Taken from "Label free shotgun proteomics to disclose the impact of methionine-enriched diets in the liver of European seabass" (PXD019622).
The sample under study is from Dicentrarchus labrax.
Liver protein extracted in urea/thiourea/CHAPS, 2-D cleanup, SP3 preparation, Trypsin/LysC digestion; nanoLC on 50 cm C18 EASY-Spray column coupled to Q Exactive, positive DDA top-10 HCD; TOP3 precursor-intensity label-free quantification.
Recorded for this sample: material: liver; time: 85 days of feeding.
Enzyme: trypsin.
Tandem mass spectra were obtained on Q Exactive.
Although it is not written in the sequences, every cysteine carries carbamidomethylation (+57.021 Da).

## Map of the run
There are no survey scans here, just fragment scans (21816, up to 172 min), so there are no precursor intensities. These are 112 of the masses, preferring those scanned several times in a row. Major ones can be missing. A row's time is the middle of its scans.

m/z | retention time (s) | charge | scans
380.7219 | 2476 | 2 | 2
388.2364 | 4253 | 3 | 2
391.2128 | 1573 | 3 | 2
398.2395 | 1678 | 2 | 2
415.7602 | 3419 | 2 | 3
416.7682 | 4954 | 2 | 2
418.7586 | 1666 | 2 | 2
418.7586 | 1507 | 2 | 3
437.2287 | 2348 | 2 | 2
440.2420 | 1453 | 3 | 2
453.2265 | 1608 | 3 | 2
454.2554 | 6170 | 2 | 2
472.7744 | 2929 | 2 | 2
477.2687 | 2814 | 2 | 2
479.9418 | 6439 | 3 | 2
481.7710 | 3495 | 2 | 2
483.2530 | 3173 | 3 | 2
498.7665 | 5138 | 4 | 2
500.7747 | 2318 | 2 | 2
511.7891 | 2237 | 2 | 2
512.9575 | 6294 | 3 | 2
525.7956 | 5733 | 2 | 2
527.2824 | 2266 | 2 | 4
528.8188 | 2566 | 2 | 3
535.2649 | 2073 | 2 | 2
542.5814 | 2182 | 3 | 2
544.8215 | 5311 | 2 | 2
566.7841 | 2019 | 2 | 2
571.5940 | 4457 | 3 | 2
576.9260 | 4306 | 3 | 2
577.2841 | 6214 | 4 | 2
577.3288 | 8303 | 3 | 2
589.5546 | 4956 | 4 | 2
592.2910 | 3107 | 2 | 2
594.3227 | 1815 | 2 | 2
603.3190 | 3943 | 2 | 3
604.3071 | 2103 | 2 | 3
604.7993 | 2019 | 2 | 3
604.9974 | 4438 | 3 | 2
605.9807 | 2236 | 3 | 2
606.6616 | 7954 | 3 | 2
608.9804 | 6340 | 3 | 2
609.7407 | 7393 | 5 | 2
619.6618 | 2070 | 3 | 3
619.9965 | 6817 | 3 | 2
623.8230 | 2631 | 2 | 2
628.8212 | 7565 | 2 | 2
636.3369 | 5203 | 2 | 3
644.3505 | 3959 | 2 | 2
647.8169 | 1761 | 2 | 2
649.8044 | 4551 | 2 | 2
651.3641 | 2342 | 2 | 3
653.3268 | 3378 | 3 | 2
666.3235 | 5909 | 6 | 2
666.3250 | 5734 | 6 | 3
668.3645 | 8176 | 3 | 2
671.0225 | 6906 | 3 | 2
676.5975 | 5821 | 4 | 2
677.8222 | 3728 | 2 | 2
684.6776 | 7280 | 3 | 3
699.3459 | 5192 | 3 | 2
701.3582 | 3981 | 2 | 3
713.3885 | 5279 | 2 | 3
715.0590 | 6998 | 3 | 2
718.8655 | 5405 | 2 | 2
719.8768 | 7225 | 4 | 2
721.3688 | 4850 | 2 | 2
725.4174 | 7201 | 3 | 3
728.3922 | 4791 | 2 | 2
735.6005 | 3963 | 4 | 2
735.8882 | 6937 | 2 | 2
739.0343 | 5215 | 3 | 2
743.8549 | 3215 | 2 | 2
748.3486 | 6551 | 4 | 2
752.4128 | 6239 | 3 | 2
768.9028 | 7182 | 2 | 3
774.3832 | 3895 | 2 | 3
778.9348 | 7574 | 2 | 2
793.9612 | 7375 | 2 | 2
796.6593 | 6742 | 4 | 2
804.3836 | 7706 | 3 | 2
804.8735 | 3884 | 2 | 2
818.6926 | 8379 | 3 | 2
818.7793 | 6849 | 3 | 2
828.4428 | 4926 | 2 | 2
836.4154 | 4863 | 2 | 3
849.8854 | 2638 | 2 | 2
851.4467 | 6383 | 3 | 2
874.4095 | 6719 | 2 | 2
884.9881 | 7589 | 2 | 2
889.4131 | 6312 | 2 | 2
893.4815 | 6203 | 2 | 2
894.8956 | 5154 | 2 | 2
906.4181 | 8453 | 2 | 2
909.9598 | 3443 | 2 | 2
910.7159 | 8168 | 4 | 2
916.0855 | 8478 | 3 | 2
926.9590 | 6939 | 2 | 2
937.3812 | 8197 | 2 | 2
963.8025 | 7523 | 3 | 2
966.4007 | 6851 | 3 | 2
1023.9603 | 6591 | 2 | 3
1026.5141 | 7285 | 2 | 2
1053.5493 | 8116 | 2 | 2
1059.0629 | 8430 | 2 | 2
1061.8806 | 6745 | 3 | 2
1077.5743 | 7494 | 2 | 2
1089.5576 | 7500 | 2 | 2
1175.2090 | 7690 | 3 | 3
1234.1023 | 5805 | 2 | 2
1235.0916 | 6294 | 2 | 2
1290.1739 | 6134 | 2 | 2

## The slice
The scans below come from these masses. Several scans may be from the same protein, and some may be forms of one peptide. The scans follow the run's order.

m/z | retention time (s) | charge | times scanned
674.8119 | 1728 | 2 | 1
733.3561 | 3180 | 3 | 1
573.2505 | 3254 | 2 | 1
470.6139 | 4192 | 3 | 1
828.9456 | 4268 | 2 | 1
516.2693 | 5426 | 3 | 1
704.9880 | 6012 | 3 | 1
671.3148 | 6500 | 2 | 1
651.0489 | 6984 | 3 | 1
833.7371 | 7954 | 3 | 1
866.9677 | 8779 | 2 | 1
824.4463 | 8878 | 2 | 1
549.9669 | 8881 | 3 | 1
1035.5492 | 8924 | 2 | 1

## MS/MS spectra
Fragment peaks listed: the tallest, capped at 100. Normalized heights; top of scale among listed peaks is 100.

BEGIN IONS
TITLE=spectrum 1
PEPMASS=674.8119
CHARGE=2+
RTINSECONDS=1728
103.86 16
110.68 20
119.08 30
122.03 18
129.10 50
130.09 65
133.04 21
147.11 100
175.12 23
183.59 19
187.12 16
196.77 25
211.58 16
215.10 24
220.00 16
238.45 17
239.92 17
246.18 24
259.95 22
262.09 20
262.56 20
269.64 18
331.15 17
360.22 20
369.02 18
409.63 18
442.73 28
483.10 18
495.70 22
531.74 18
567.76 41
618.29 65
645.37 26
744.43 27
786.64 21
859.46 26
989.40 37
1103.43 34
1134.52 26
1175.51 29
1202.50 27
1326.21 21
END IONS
Peak annotations: 129.10 (y(1)-H2O), 130.09 (y(1)-NH3), 133.04 (immonium C(cam)), 147.11 (y(1)), 215.10 (b(2)), 246.18 (y(2)), 262.09 (internal TC), 360.22 (y(3)), 567.76 (y(9)++), 618.29 (y(10)++), 645.37 (y(5)), 744.43 (y(6)), 859.46 (y(7)), 989.40 (b(8)), 1103.43 (b(9)), 1134.52 (y(9)), 1202.50 (b(10))
Peptide call: [Acetyl]-ATCDDVRENVK
Estimated confidence: 0.99
Could also be: none close
Protein: Arsenite methyltransferase (zgc:153372, A0A8C4E4D1)

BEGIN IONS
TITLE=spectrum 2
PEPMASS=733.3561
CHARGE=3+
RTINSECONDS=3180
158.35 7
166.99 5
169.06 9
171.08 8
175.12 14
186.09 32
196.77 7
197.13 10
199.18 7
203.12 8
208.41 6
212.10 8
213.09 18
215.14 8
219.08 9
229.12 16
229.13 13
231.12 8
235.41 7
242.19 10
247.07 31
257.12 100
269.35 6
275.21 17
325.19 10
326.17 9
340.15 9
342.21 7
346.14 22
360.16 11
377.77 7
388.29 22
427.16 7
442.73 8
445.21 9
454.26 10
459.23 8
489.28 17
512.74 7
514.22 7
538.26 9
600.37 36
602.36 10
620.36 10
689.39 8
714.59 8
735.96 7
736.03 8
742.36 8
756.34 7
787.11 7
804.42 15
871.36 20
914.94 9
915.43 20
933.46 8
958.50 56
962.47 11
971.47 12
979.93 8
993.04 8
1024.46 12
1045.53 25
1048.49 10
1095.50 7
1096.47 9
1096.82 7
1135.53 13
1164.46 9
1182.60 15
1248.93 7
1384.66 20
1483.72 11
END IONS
Peak annotations: 229.13 (a(3)), 257.12 (b(3)), 275.21 (y(2)), 326.17 (internal PDL), 346.14 (internal DMV), 360.16 (internal IDM), 388.29 (y(3)), 427.16 (internal SDHS), 445.21 (internal DMVV), 454.26 (internal PDLK), 459.23 (internal IDMV), 600.37 (y(5)), 742.36 (y(13)++), 914.94 (y(16)++), 958.50 (y(8)), 962.47 (y(17)-H2O++), 971.47 (y(17)++), 1045.53 (y(9)), 1135.53 (b(11)-H2O), 1182.60 (y(10)), 1384.66 (y(12)), 1483.72 (y(13))
Peptide call: AGQIDMVVSDHSPCTPDLKK
Estimated confidence: 0.99
Could also be: none close
Protein: allantoinase (zgc:103559, A0A8P4GI96)

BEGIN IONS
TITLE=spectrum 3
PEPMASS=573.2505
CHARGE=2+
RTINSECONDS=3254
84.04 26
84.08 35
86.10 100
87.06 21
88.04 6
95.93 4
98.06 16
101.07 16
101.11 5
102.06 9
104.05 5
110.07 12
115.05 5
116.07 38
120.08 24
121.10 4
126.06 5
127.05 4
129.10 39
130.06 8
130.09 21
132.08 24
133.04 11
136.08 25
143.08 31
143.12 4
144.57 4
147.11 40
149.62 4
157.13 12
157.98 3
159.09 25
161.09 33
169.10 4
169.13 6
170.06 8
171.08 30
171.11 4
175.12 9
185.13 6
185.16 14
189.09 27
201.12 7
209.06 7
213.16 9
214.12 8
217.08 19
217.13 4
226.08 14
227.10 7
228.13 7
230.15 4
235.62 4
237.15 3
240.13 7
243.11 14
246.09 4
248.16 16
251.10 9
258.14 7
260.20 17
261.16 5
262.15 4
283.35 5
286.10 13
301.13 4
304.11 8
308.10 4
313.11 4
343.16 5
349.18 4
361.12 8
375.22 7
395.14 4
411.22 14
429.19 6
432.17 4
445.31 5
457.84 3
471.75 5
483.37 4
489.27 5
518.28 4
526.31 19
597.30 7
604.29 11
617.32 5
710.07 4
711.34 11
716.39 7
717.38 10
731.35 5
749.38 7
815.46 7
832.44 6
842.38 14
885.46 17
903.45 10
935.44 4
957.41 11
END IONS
Peak annotations: 84.08 (immonium K-NH3), 87.06 (immonium N), 88.04 (immonium D), 101.11 (immonium K), 104.05 (immonium M), 129.10 (y(1)-H2O), 130.09 (y(1)-NH3), 136.08 (immonium Y), 147.11 (y(1)), 159.09 (immonium W), 161.09 (a(2)), 171.08 (b(2)-H2O), 189.09 (b(2)), 230.15 (y(2)-H2O), 248.16 (y(2)), 286.10 (b(3)-H2O), 304.11 (b(3)), 361.12 (internal DMN), 411.22 (y(3)), 432.17 (internal MNW), 597.30 (y(4)), 711.34 (y(5)), 842.38 (y(6)), 957.41 (y(7))
Peptide call: STDMNWYTK
Estimated confidence: 0.99
Could also be: none close
Protein: Ubiquinone biosynthesis protein (coq9, A0A8C4GNW8)
Another precursor seems to contribute: NQWIDNVEK/2 at m/z 573.28, with 243.11 (b(2)), 375.22 (y(3)), 429.19 (b(3)), 489.27 (y(4)), 604.29 (y(5)), 717.38 (y(6)), 903.45 (y(7))

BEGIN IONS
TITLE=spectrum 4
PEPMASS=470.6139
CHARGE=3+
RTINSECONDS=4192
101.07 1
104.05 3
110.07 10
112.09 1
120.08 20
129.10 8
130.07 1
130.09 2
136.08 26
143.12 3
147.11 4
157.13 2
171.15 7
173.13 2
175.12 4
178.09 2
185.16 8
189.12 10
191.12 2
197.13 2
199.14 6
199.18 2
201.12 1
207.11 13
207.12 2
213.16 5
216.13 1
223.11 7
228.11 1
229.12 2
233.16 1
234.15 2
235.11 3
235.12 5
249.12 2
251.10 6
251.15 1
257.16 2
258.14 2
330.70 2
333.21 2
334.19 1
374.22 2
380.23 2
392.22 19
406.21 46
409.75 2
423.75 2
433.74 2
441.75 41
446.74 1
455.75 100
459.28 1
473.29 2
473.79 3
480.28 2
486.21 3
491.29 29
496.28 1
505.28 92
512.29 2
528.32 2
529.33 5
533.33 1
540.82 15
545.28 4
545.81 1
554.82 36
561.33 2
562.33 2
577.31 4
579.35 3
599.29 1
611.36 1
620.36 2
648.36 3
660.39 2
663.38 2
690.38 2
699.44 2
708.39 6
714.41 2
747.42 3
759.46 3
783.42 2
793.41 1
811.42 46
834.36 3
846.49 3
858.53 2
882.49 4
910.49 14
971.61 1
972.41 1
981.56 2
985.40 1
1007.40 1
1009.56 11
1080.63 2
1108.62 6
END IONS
Peak annotations: 112.09 (immonium R-NH3), 136.08 (immonium Y), 175.12 (y(1)), 423.75 (b(7)++), 496.28 (b(8)-H2O++), 505.28 (b(8)++), 577.31 (b(5)), 690.38 (b(6)), 846.49 (b(7)), 981.56 (a(8)), 1009.56 (b(8))
Peptide call: YPTSKLRYILR
Estimated confidence: 0.65
Could also be: other, probability 0.35
Protein: YTH domain-containing family protein (ythdc1, A0A8P4G754), if the peptide is right

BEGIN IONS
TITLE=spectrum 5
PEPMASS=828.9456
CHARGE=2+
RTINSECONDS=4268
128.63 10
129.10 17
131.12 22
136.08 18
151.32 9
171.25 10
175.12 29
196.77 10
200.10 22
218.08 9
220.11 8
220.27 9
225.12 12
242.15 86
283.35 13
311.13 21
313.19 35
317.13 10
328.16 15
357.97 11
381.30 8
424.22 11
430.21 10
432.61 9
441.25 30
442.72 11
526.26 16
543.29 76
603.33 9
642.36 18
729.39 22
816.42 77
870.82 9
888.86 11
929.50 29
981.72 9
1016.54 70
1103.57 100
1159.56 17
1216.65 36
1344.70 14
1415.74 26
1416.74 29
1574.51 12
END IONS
Peak annotations: 175.12 (y(1)), 200.10 (internal QA), 225.12 (b(2)-NH3), 242.15 (b(2)), 313.19 (b(3)), 328.16 (internal QAQ), 424.22 (b(4)-NH3), 441.25 (b(4)), 526.26 (y(5)-NH3), 543.29 (y(5)), 642.36 (y(6)), 729.39 (y(7)), 816.42 (y(8)), 929.50 (y(9)), 1016.54 (y(10)), 1103.57 (y(11)), 1216.65 (y(12)), 1344.70 (y(13)), 1415.74 (y(14)), 1416.74 (y(14) isotope)
Peptide call: IQAQLSSLSSVPAAER
Estimated confidence: 0.99
Could also be: none close
Protein: Signal transducer and activator of transcription (LOC127373061, A0A8P4KMN0)

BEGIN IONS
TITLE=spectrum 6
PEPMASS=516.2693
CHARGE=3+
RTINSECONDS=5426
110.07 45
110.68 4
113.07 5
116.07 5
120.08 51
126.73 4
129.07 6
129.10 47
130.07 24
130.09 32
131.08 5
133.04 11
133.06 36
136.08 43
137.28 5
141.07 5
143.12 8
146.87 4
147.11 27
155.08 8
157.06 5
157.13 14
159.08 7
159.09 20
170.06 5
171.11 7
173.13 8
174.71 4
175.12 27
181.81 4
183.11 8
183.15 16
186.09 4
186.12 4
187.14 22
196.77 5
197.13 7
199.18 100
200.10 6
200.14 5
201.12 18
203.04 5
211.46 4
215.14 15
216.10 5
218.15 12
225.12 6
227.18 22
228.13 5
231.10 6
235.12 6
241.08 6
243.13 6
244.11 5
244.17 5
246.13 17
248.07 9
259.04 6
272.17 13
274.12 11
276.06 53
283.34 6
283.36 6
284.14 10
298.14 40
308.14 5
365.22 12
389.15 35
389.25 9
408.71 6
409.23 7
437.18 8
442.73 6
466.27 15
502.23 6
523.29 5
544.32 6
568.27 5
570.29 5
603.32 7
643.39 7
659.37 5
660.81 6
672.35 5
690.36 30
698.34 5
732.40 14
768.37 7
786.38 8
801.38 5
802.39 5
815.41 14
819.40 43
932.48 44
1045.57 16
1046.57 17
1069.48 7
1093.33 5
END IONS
Peak annotations: 110.07 (immonium H), 120.08 (immonium F), 129.10 (y(1)-H2O), 130.09 (y(1)-NH3), 133.04 (immonium C(cam)), 147.11 (y(1)), 183.11 (y(3)++), 199.18 (a(2)), 200.14 (y(2)-H2O), 201.12 (y(2)-NH3), 218.15 (y(2)), 225.12 (y(4)-NH3++), 227.18 (b(2)), 365.22 (y(3)), 389.15 (internal LDC), 466.27 (y(4)), 502.23 (b(4)), 523.29 (y(9)++), 603.32 (y(5)), 660.81 (y(11)++), 690.36 (y(6)), 819.40 (y(7)), 932.48 (y(8)), 1045.57 (y(9)), 1046.57 (y(9) isotope)
Peptide call: LLDCLLESHTFAK
Estimated confidence: 0.99
Could also be: none close
Protein: ADP-ribosylation factor guanine nucleotide-exchange factor 2 (brefeldin A-inhibited) (arfgef2, A0A8C4HSX7)

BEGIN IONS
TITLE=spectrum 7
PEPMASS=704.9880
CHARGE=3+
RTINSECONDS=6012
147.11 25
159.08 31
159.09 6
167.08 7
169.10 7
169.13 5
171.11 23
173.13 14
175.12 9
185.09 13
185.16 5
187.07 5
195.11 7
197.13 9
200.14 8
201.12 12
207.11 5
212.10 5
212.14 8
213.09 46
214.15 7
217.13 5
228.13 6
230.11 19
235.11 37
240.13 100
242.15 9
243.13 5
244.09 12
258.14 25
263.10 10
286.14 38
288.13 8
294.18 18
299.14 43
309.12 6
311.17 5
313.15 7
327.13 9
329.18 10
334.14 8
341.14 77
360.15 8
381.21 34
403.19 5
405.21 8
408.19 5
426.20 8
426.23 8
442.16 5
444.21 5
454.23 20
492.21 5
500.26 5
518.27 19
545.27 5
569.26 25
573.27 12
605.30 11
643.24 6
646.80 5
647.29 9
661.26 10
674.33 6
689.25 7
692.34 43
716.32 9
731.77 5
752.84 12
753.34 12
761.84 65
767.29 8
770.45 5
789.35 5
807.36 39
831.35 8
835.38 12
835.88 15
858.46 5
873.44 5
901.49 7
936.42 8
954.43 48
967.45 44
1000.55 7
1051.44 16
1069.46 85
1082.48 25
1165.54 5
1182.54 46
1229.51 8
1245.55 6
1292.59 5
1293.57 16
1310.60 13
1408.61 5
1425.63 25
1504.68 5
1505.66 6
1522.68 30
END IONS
Peak annotations: 147.11 (y(1)), 159.08 (b(2)), 171.11 (internal VA), 173.13 (internal TV-CO), 185.09 (internal PD-CO), 187.07 (internal AD), 201.12 (internal TV), 207.11 (internal SF-CO), 213.09 (internal PD), 214.15 (internal QL-CO), 235.11 (internal SF), 240.13 (b(3)-H2O), 242.15 (internal QL), 244.09 (internal DQ), 258.14 (b(3)), 263.10 (internal DF), 286.14 (internal VAD), 294.18 (y(2)), 311.17 (b(4)-H2O), 329.18 (b(4)), 334.14 (internal ADF), 341.14 (internal PDQ), 360.15 (internal DFP), 381.21 (y(3)), 426.20 (b(5)-H2O), 444.21 (b(5)), 454.23 (internal PDQL), 500.26 (y(4)-H2O), 518.27 (y(4)), 569.26 (internal PDQLD), 573.27 (b(6)-H2O), 605.30 (y(5)), 646.80 (y(11)-H2O++), 647.29 (y(11)-NH3++), 674.33 (y(6)-H2O), 692.34 (y(6)), 716.32 (internal PDQLDF), 752.84 (y(13)-H2O++), 753.34 (y(13)-NH3++), 761.84 (y(13)++), 789.35 (y(7)-H2O), 807.36 (y(7)), 835.38 (y(14)++), 835.88 (y(14)++ isotope), 936.42 (y(8)-H2O), 954.43 (y(8)), 1051.44 (y(9)-H2O), 1069.46 (y(9)), 1182.54 (y(10)), 1292.59 (y(11)-H2O), 1293.57 (y(11)-NH3), 1310.60 (y(11)), 1425.63 (y(12)), 1504.68 (y(13)-H2O), 1505.66 (y(13)-NH3), 1522.68 (y(13))
Peptide call: GTVADFPDQLDFDSSHSFK
Estimated confidence: 0.99
Could also be: none close
Protein: Arsenite methyltransferase (zgc:153372, A0A8C4E4D1)

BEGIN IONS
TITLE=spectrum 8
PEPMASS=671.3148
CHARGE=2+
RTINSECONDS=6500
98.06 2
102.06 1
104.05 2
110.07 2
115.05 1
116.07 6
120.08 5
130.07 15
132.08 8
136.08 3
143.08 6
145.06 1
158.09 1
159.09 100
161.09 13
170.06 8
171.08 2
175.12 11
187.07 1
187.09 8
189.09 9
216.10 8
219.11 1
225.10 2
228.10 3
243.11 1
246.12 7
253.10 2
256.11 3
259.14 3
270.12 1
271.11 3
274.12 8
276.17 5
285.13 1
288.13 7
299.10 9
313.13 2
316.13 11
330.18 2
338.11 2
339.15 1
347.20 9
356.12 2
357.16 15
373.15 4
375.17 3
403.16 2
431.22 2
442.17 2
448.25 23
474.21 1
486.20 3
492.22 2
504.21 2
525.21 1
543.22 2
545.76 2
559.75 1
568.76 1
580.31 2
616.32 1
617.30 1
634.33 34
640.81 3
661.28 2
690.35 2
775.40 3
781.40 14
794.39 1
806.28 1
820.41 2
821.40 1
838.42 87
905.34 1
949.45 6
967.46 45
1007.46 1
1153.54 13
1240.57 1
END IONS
Peak annotations: 102.06 (immonium E), 120.08 (immonium F), 158.09 (y(1)-NH3), 159.09 (immonium W), 161.09 (a(2)), 171.08 (b(2)-H2O), 175.12 (y(1)), 187.07 (internal EG), 189.09 (b(2)), 246.12 (internal SW-CO), 256.11 (internal SW-H2O), 259.14 (y(2)-NH3), 270.12 (internal WT-H2O), 274.12 (internal SW), 276.17 (y(2)), 288.13 (internal WT), 316.13 (internal WE), 330.18 (y(3)-NH3), 347.20 (y(3)), 357.16 (b(3)-H2O), 373.15 (internal WEG), 375.17 (b(3)), 403.16 (internal SWE), 431.22 (y(4)-NH3), 448.25 (y(4)), 486.20 (b(4)-H2O), 492.22 (internal GFWT), 504.21 (b(4)), 543.22 (b(5)-H2O), 568.76 (y(9)-NH3++), 616.32 (y(5)-H2O), 617.30 (y(5)-NH3), 634.33 (y(5)), 781.40 (y(6)), 820.41 (y(7)-H2O), 821.40 (y(7)-NH3), 838.42 (y(7)), 949.45 (y(8)-H2O), 967.46 (y(8)), 1153.54 (y(9)), 1240.57 (y(10))
Peptide call: TSWEGFWTATR
Estimated confidence: 0.99
Could also be: none close
Protein: allantoinase (zgc:103559, A0A8P4GI96)

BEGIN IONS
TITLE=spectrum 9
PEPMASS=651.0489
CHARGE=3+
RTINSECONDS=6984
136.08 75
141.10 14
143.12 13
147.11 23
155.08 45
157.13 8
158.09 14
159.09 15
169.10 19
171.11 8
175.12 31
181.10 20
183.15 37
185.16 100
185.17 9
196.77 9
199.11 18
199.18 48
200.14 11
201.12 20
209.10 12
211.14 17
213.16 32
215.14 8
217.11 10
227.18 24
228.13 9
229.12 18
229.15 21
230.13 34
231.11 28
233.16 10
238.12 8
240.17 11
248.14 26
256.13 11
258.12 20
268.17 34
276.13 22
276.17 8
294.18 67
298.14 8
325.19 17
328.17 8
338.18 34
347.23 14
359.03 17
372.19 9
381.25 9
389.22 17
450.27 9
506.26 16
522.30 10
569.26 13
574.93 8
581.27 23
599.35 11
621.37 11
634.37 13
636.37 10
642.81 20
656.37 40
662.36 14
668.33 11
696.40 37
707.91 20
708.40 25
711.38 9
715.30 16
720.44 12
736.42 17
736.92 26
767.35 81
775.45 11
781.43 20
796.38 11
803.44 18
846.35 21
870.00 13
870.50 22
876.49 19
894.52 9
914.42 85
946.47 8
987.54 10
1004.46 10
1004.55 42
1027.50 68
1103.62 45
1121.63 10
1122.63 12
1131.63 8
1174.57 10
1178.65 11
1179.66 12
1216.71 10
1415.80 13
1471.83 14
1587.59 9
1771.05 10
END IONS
Peak annotations: 147.11 (y(1)), 185.16 (a(2)), 213.16 (b(2)), 238.12 (internal GPT-H2O), 256.13 (internal GPT), 268.17 (internal GPL), 276.17 (y(2)-H2O), 294.18 (y(2)), 325.19 (internal GPLG), 506.26 (y(4)), 662.36 (y(5)), 707.91 (y(12)++), 708.40 (y(12)++ isotope), 736.42 (y(13)++), 736.92 (y(13)++ isotope), 775.45 (y(6)), 870.00 (y(16)++), 870.50 (y(16)++ isotope), 876.49 (y(7)), 1004.55 (y(8)), 1103.62 (y(9)), 1216.71 (y(10)), 1471.83 (y(13))
Peptide call: LVGPLGPTLVQTLRPDFK
Estimated confidence: 0.99
Could also be: none close
Protein: 1-acylglycerol-3-phosphate O-acyltransferase ABHD5 (abhd5a, A0A8P4KG74)

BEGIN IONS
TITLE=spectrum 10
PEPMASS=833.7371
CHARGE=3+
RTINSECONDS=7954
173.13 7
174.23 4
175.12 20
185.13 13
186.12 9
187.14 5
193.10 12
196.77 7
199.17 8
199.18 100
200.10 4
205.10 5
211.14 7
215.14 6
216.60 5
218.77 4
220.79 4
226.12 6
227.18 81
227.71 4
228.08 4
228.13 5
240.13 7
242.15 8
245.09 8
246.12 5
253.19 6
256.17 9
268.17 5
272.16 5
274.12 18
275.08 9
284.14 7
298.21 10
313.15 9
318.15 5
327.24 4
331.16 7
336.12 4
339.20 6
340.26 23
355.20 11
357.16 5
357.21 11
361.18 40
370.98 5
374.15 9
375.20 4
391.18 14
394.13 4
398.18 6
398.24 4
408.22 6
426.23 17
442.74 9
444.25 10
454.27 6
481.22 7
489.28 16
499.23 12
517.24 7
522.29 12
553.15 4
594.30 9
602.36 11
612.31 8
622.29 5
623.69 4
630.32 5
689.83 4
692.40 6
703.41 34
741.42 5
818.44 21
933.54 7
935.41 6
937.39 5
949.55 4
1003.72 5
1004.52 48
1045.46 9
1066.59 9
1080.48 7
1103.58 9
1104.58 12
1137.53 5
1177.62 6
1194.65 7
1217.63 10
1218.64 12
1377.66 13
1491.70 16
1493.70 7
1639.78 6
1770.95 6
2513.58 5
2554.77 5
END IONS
Peak annotations: nothing assigned
Peptide call: no confident match

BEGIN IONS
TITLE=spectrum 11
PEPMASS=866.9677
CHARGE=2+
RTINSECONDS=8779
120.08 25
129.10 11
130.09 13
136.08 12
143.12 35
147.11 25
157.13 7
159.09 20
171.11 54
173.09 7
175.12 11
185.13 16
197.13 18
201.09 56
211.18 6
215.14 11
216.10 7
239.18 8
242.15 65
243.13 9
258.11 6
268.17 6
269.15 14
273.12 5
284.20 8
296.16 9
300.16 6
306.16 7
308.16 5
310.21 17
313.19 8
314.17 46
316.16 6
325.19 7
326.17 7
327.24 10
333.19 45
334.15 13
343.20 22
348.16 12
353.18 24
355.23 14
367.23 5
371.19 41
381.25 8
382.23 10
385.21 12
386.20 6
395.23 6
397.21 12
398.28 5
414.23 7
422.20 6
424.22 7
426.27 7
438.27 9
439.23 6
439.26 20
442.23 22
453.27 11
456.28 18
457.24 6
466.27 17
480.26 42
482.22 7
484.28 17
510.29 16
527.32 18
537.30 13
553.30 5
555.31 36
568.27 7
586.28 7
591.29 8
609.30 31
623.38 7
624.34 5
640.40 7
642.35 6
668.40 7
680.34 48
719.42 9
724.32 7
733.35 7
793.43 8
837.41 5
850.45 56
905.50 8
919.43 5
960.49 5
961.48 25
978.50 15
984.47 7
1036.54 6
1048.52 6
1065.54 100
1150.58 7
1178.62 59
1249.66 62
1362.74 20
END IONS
Peak annotations: 120.08 (immonium F), 129.10 (y(1)-H2O), 130.09 (y(1)-NH3), 143.12 (a(2)), 147.11 (y(1)), 157.13 (internal LA-CO), 159.09 (immonium W), 171.11 (b(2)), 173.09 (internal AE-CO), 185.13 (internal LA), 201.09 (internal AE), 215.14 (internal EL-CO), 216.10 (internal SQ), 242.15 (b(3)), 243.13 (internal EL), 273.12 (internal SQG), 296.16 (internal LAE-H2O), 306.16 (internal FW-CO), 314.17 (internal LAE), 316.16 (y(2)-NH3), 333.19 (y(2)), 334.15 (internal FW), 343.20 (a(4)), 348.16 (internal AEF), 353.18 (b(4)-H2O), 371.19 (b(4)), 385.21 (internal AELA), 386.20 (internal LSQG), 456.28 (a(5)), 466.27 (b(5)-H2O), 480.26 (y(3)), 484.28 (b(5)), 527.32 (a(6)), 537.30 (b(6)-H2O), 555.31 (b(6)), 591.29 (y(4)-H2O), 609.30 (y(4)), 640.40 (a(7)), 668.40 (b(7)), 680.34 (y(5)), 793.43 (y(6)), 850.45 (y(7)), 960.49 (y(8)-H2O), 961.48 (y(8)-NH3), 978.50 (y(8)), 1065.54 (y(9)), 1178.62 (y(10)), 1249.66 (y(11)), 1362.74 (y(12))
Peptide call: GLAELALSQGIAEFWK
Estimated confidence: 0.99
Could also be: none close
Protein: Formiminotransferase cyclodeaminase N-terminal like 1 (ftcdnl1, A0A8C4GWY9)

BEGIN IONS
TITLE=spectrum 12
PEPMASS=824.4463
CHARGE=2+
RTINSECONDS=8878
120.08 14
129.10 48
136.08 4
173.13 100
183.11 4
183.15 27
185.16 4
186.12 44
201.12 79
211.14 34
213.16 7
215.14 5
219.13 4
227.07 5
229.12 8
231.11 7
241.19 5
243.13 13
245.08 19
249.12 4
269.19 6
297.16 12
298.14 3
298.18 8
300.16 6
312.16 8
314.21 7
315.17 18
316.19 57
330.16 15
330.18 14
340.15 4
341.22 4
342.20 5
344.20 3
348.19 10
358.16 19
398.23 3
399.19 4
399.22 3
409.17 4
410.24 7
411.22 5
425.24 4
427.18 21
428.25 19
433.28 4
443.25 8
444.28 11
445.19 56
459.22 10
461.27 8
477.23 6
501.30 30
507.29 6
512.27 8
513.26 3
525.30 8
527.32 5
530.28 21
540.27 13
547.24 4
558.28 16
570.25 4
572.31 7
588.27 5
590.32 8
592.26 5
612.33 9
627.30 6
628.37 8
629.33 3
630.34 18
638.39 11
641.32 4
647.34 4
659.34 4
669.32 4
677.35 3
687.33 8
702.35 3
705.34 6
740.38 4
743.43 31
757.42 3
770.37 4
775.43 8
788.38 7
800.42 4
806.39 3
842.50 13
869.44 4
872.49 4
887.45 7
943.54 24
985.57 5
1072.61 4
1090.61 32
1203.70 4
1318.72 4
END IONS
Peak annotations: 120.08 (immonium F), 173.13 (a(2)), 183.11 (b(2)-H2O), 183.15 (internal PL-CO), 185.16 (internal VL-CO), 186.12 (internal GK), 201.12 (b(2)), 211.14 (internal PL), 213.16 (internal VL), 215.14 (internal LE-CO), 219.13 (y(2)), 227.07 (internal ED-H2O), 229.12 (internal DI), 231.11 (internal FT-H2O), 243.13 (internal LE), 245.08 (internal ED), 249.12 (internal FT), 297.16 (internal EGK-H2O), 298.18 (y(3)-H2O), 300.16 (internal LEG), 312.16 (b(3)-H2O), 314.21 (internal TVL), 315.17 (internal EGK), 316.19 (y(3)), 330.16 (b(3)), 330.18 (internal FTV-H2O), 340.15 (internal LED-H2O), 342.20 (internal VLE), 348.19 (internal FTV), 358.16 (internal LED), 399.22 (internal VLEG), 427.18 (b(4)-H2O), 428.25 (internal LEGK), 443.25 (internal TVLE), 444.28 (y(4)), 445.19 (b(4)), 461.27 (internal IFTV), 477.23 (internal DIFT), 501.30 (y(5)), 530.28 (a(5)), 540.27 (b(5)-H2O), 558.28 (b(5)), 612.33 (y(6)-H2O), 630.34 (y(6)), 677.35 (a(6)), 687.33 (b(6)-H2O), 705.34 (b(6)), 743.43 (y(7)), 788.38 (b(7)-H2O), 806.39 (b(7)), 842.50 (y(8)), 887.45 (b(8)-H2O), 943.54 (y(9)), 1072.61 (y(10)-H2O), 1090.61 (y(10)), 1203.70 (y(11)), 1318.72 (y(12))
Peptide call: SLEDIFTVLEGKPLS
Estimated confidence: 0.99
Could also be: none close
Protein: Carnitine O-palmitoyltransferase 2, mitochondrial (cpt2, A0A8C4GJM7)

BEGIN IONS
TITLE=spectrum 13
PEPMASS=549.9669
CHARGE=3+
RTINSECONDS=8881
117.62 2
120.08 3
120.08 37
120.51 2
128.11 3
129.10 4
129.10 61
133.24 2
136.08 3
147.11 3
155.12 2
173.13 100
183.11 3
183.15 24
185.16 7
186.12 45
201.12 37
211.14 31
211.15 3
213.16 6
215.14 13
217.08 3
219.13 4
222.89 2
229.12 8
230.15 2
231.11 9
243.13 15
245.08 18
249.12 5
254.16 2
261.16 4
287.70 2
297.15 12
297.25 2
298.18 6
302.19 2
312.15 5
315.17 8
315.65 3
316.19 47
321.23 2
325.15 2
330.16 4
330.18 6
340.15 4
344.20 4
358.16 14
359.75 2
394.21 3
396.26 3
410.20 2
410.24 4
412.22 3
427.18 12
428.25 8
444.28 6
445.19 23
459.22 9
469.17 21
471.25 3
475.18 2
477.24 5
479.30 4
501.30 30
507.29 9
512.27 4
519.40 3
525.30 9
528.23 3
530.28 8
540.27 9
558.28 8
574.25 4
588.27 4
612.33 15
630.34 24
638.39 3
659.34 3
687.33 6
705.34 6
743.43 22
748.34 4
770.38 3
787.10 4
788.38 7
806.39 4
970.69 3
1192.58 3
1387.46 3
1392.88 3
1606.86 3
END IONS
The same neutral mass as scan 12, at another charge and at about the same time. The peaks in common include that scan's b(6), b(7), y(2), y(3), y(4), y(5), y(6) and y(7).
Peak annotations: 120.08 (immonium F), 173.13 (a(2)), 183.11 (b(2)-H2O), 183.15 (internal PL-CO), 185.16 (internal VL-CO), 186.12 (internal GK), 201.12 (b(2)), 211.14 (internal PL), 213.16 (internal VL), 215.14 (internal LE-CO), 217.08 (internal ED-CO), 219.13 (y(2)), 229.12 (internal DI), 231.11 (internal FT-H2O), 243.13 (internal LE), 245.08 (internal ED), 249.12 (internal FT), 261.16 (internal IF), 297.15 (internal EGK-H2O), 298.18 (y(3)-H2O), 312.15 (b(3)-H2O), 315.17 (internal EGK), 316.19 (y(3)), 330.16 (b(3)), 340.15 (internal LED-H2O), 358.16 (internal LED), 396.26 (internal GKPL), 412.22 (internal EGKP), 427.18 (b(4)-H2O), 428.25 (internal LEGK), 444.28 (y(4)), 445.19 (b(4)), 477.24 (internal DIFT), 501.30 (y(5)), 530.28 (a(5)), 540.27 (b(5)-H2O), 558.28 (b(5)), 612.33 (y(6)-H2O), 630.34 (y(6)), 687.33 (b(6)-H2O), 705.34 (b(6)), 743.43 (y(7)), 788.38 (b(7)-H2O), 806.39 (b(7))
Peptide call: SLEDIFTVLEGKPLS
Estimated confidence: 0.99
Could also be: none close
Protein: Carnitine O-palmitoyltransferase 2, mitochondrial (cpt2, A0A8C4GJM7)

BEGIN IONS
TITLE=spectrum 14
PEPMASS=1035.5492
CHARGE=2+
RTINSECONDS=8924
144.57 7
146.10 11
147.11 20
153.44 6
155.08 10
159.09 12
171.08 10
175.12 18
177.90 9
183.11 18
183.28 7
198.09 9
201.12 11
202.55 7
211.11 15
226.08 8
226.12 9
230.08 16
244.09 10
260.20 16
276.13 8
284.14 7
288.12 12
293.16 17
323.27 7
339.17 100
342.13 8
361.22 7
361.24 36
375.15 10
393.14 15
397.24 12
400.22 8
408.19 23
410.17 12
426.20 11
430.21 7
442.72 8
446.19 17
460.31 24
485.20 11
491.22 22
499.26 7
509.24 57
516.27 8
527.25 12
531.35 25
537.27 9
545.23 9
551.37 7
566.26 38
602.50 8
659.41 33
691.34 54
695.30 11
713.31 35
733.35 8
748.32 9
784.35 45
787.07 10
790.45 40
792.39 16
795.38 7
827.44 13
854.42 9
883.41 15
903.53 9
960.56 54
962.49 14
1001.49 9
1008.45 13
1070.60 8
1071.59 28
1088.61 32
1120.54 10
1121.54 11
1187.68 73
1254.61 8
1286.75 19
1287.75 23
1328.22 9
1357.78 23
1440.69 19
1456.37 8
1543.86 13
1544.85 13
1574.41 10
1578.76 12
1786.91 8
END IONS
Peak annotations: 147.11 (y(1)), 183.11 (a(2)), 201.12 (internal VT), 211.11 (b(2)), 260.20 (y(2)), 288.12 (internal TGE), 339.17 (b(3)), 361.24 (y(3)), 375.15 (internal STGE), 408.19 (b(4)-H2O), 426.20 (b(4)), 430.21 (internal QGLM), 460.31 (y(4)), 509.24 (b(5)-H2O), 527.25 (b(5)), 531.35 (y(5)), 566.26 (b(6)-H2O), 659.41 (y(7)), 695.30 (b(7)-H2O), 713.31 (b(7)), 784.35 (b(8)), 790.45 (y(8)), 883.41 (b(9)), 903.53 (y(9)), 960.56 (y(10)), 1070.60 (y(11)-H2O), 1071.59 (y(11)-NH3), 1088.61 (y(11)), 1187.68 (y(12)), 1286.75 (y(13)), 1287.75 (y(13) isotope), 1357.78 (y(14)), 1543.86 (y(16))
Peptide call: [Gln->pyro-Glu]-QVQSTGEAVVQGLMGAAVTLK
Estimated confidence: 0.99
Could also be: none close
Protein: Ubiquinone biosynthesis protein (coq9, A0A8C4GNW8)

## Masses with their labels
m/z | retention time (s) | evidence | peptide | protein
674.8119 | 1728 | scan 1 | [Acetyl]-ATCDDVRENVK | Arsenite methyltransferase (A0A8C4E4D1)
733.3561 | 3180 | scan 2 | AGQIDMVVSDHSPCTPDLKK | allantoinase (A0A8P4GI96)
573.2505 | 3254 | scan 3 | STDMNWYTK | coq9
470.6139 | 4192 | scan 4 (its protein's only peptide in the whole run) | YPTSKLRYILR (uncertain) | ythdc1, if the peptide is right (rests on one peptide)
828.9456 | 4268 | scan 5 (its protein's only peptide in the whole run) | IQAQLSSLSSVPAAER | Signal transducer and activator of transcription (A0A8P4KMN0) (rests on one peptide)
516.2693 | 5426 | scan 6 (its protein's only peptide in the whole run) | LLDCLLESHTFAK | arfgef2 (rests on one peptide)
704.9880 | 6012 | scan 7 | GTVADFPDQLDFDSSHSFK | Arsenite methyltransferase (A0A8C4E4D1)
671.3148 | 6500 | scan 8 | TSWEGFWTATR | allantoinase (A0A8P4GI96)
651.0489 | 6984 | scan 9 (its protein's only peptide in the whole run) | LVGPLGPTLVQTLRPDFK | abhd5a (rests on one peptide)
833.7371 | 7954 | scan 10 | unknown | -
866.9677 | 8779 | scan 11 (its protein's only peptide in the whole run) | GLAELALSQGIAEFWK | ftcdnl1 (rests on one peptide)
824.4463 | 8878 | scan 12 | SLEDIFTVLEGKPLS | cpt2
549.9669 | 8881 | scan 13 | SLEDIFTVLEGKPLS | cpt2
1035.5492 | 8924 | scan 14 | [Gln->pyro-Glu]-QVQSTGEAVVQGLMGAAVTLK | coq9

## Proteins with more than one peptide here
- Scans 1 and 7: 2 peptides of Arsenite methyltransferase (zgc:153372, A0A8C4E4D1). These scans cover residues 2-12 and 277-295 of its 361 residues.
- Scans 2 and 8: 2 peptides of allantoinase (zgc:103559, A0A8P4GI96). These scans cover residues 75-85 and 305-324 of its 452 residues.
- Scans 3 and 14: 2 peptides of Ubiquinone biosynthesis protein (coq9, A0A8C4GNW8). These scans cover residues 255-263 and 309-329 of its 338 residues.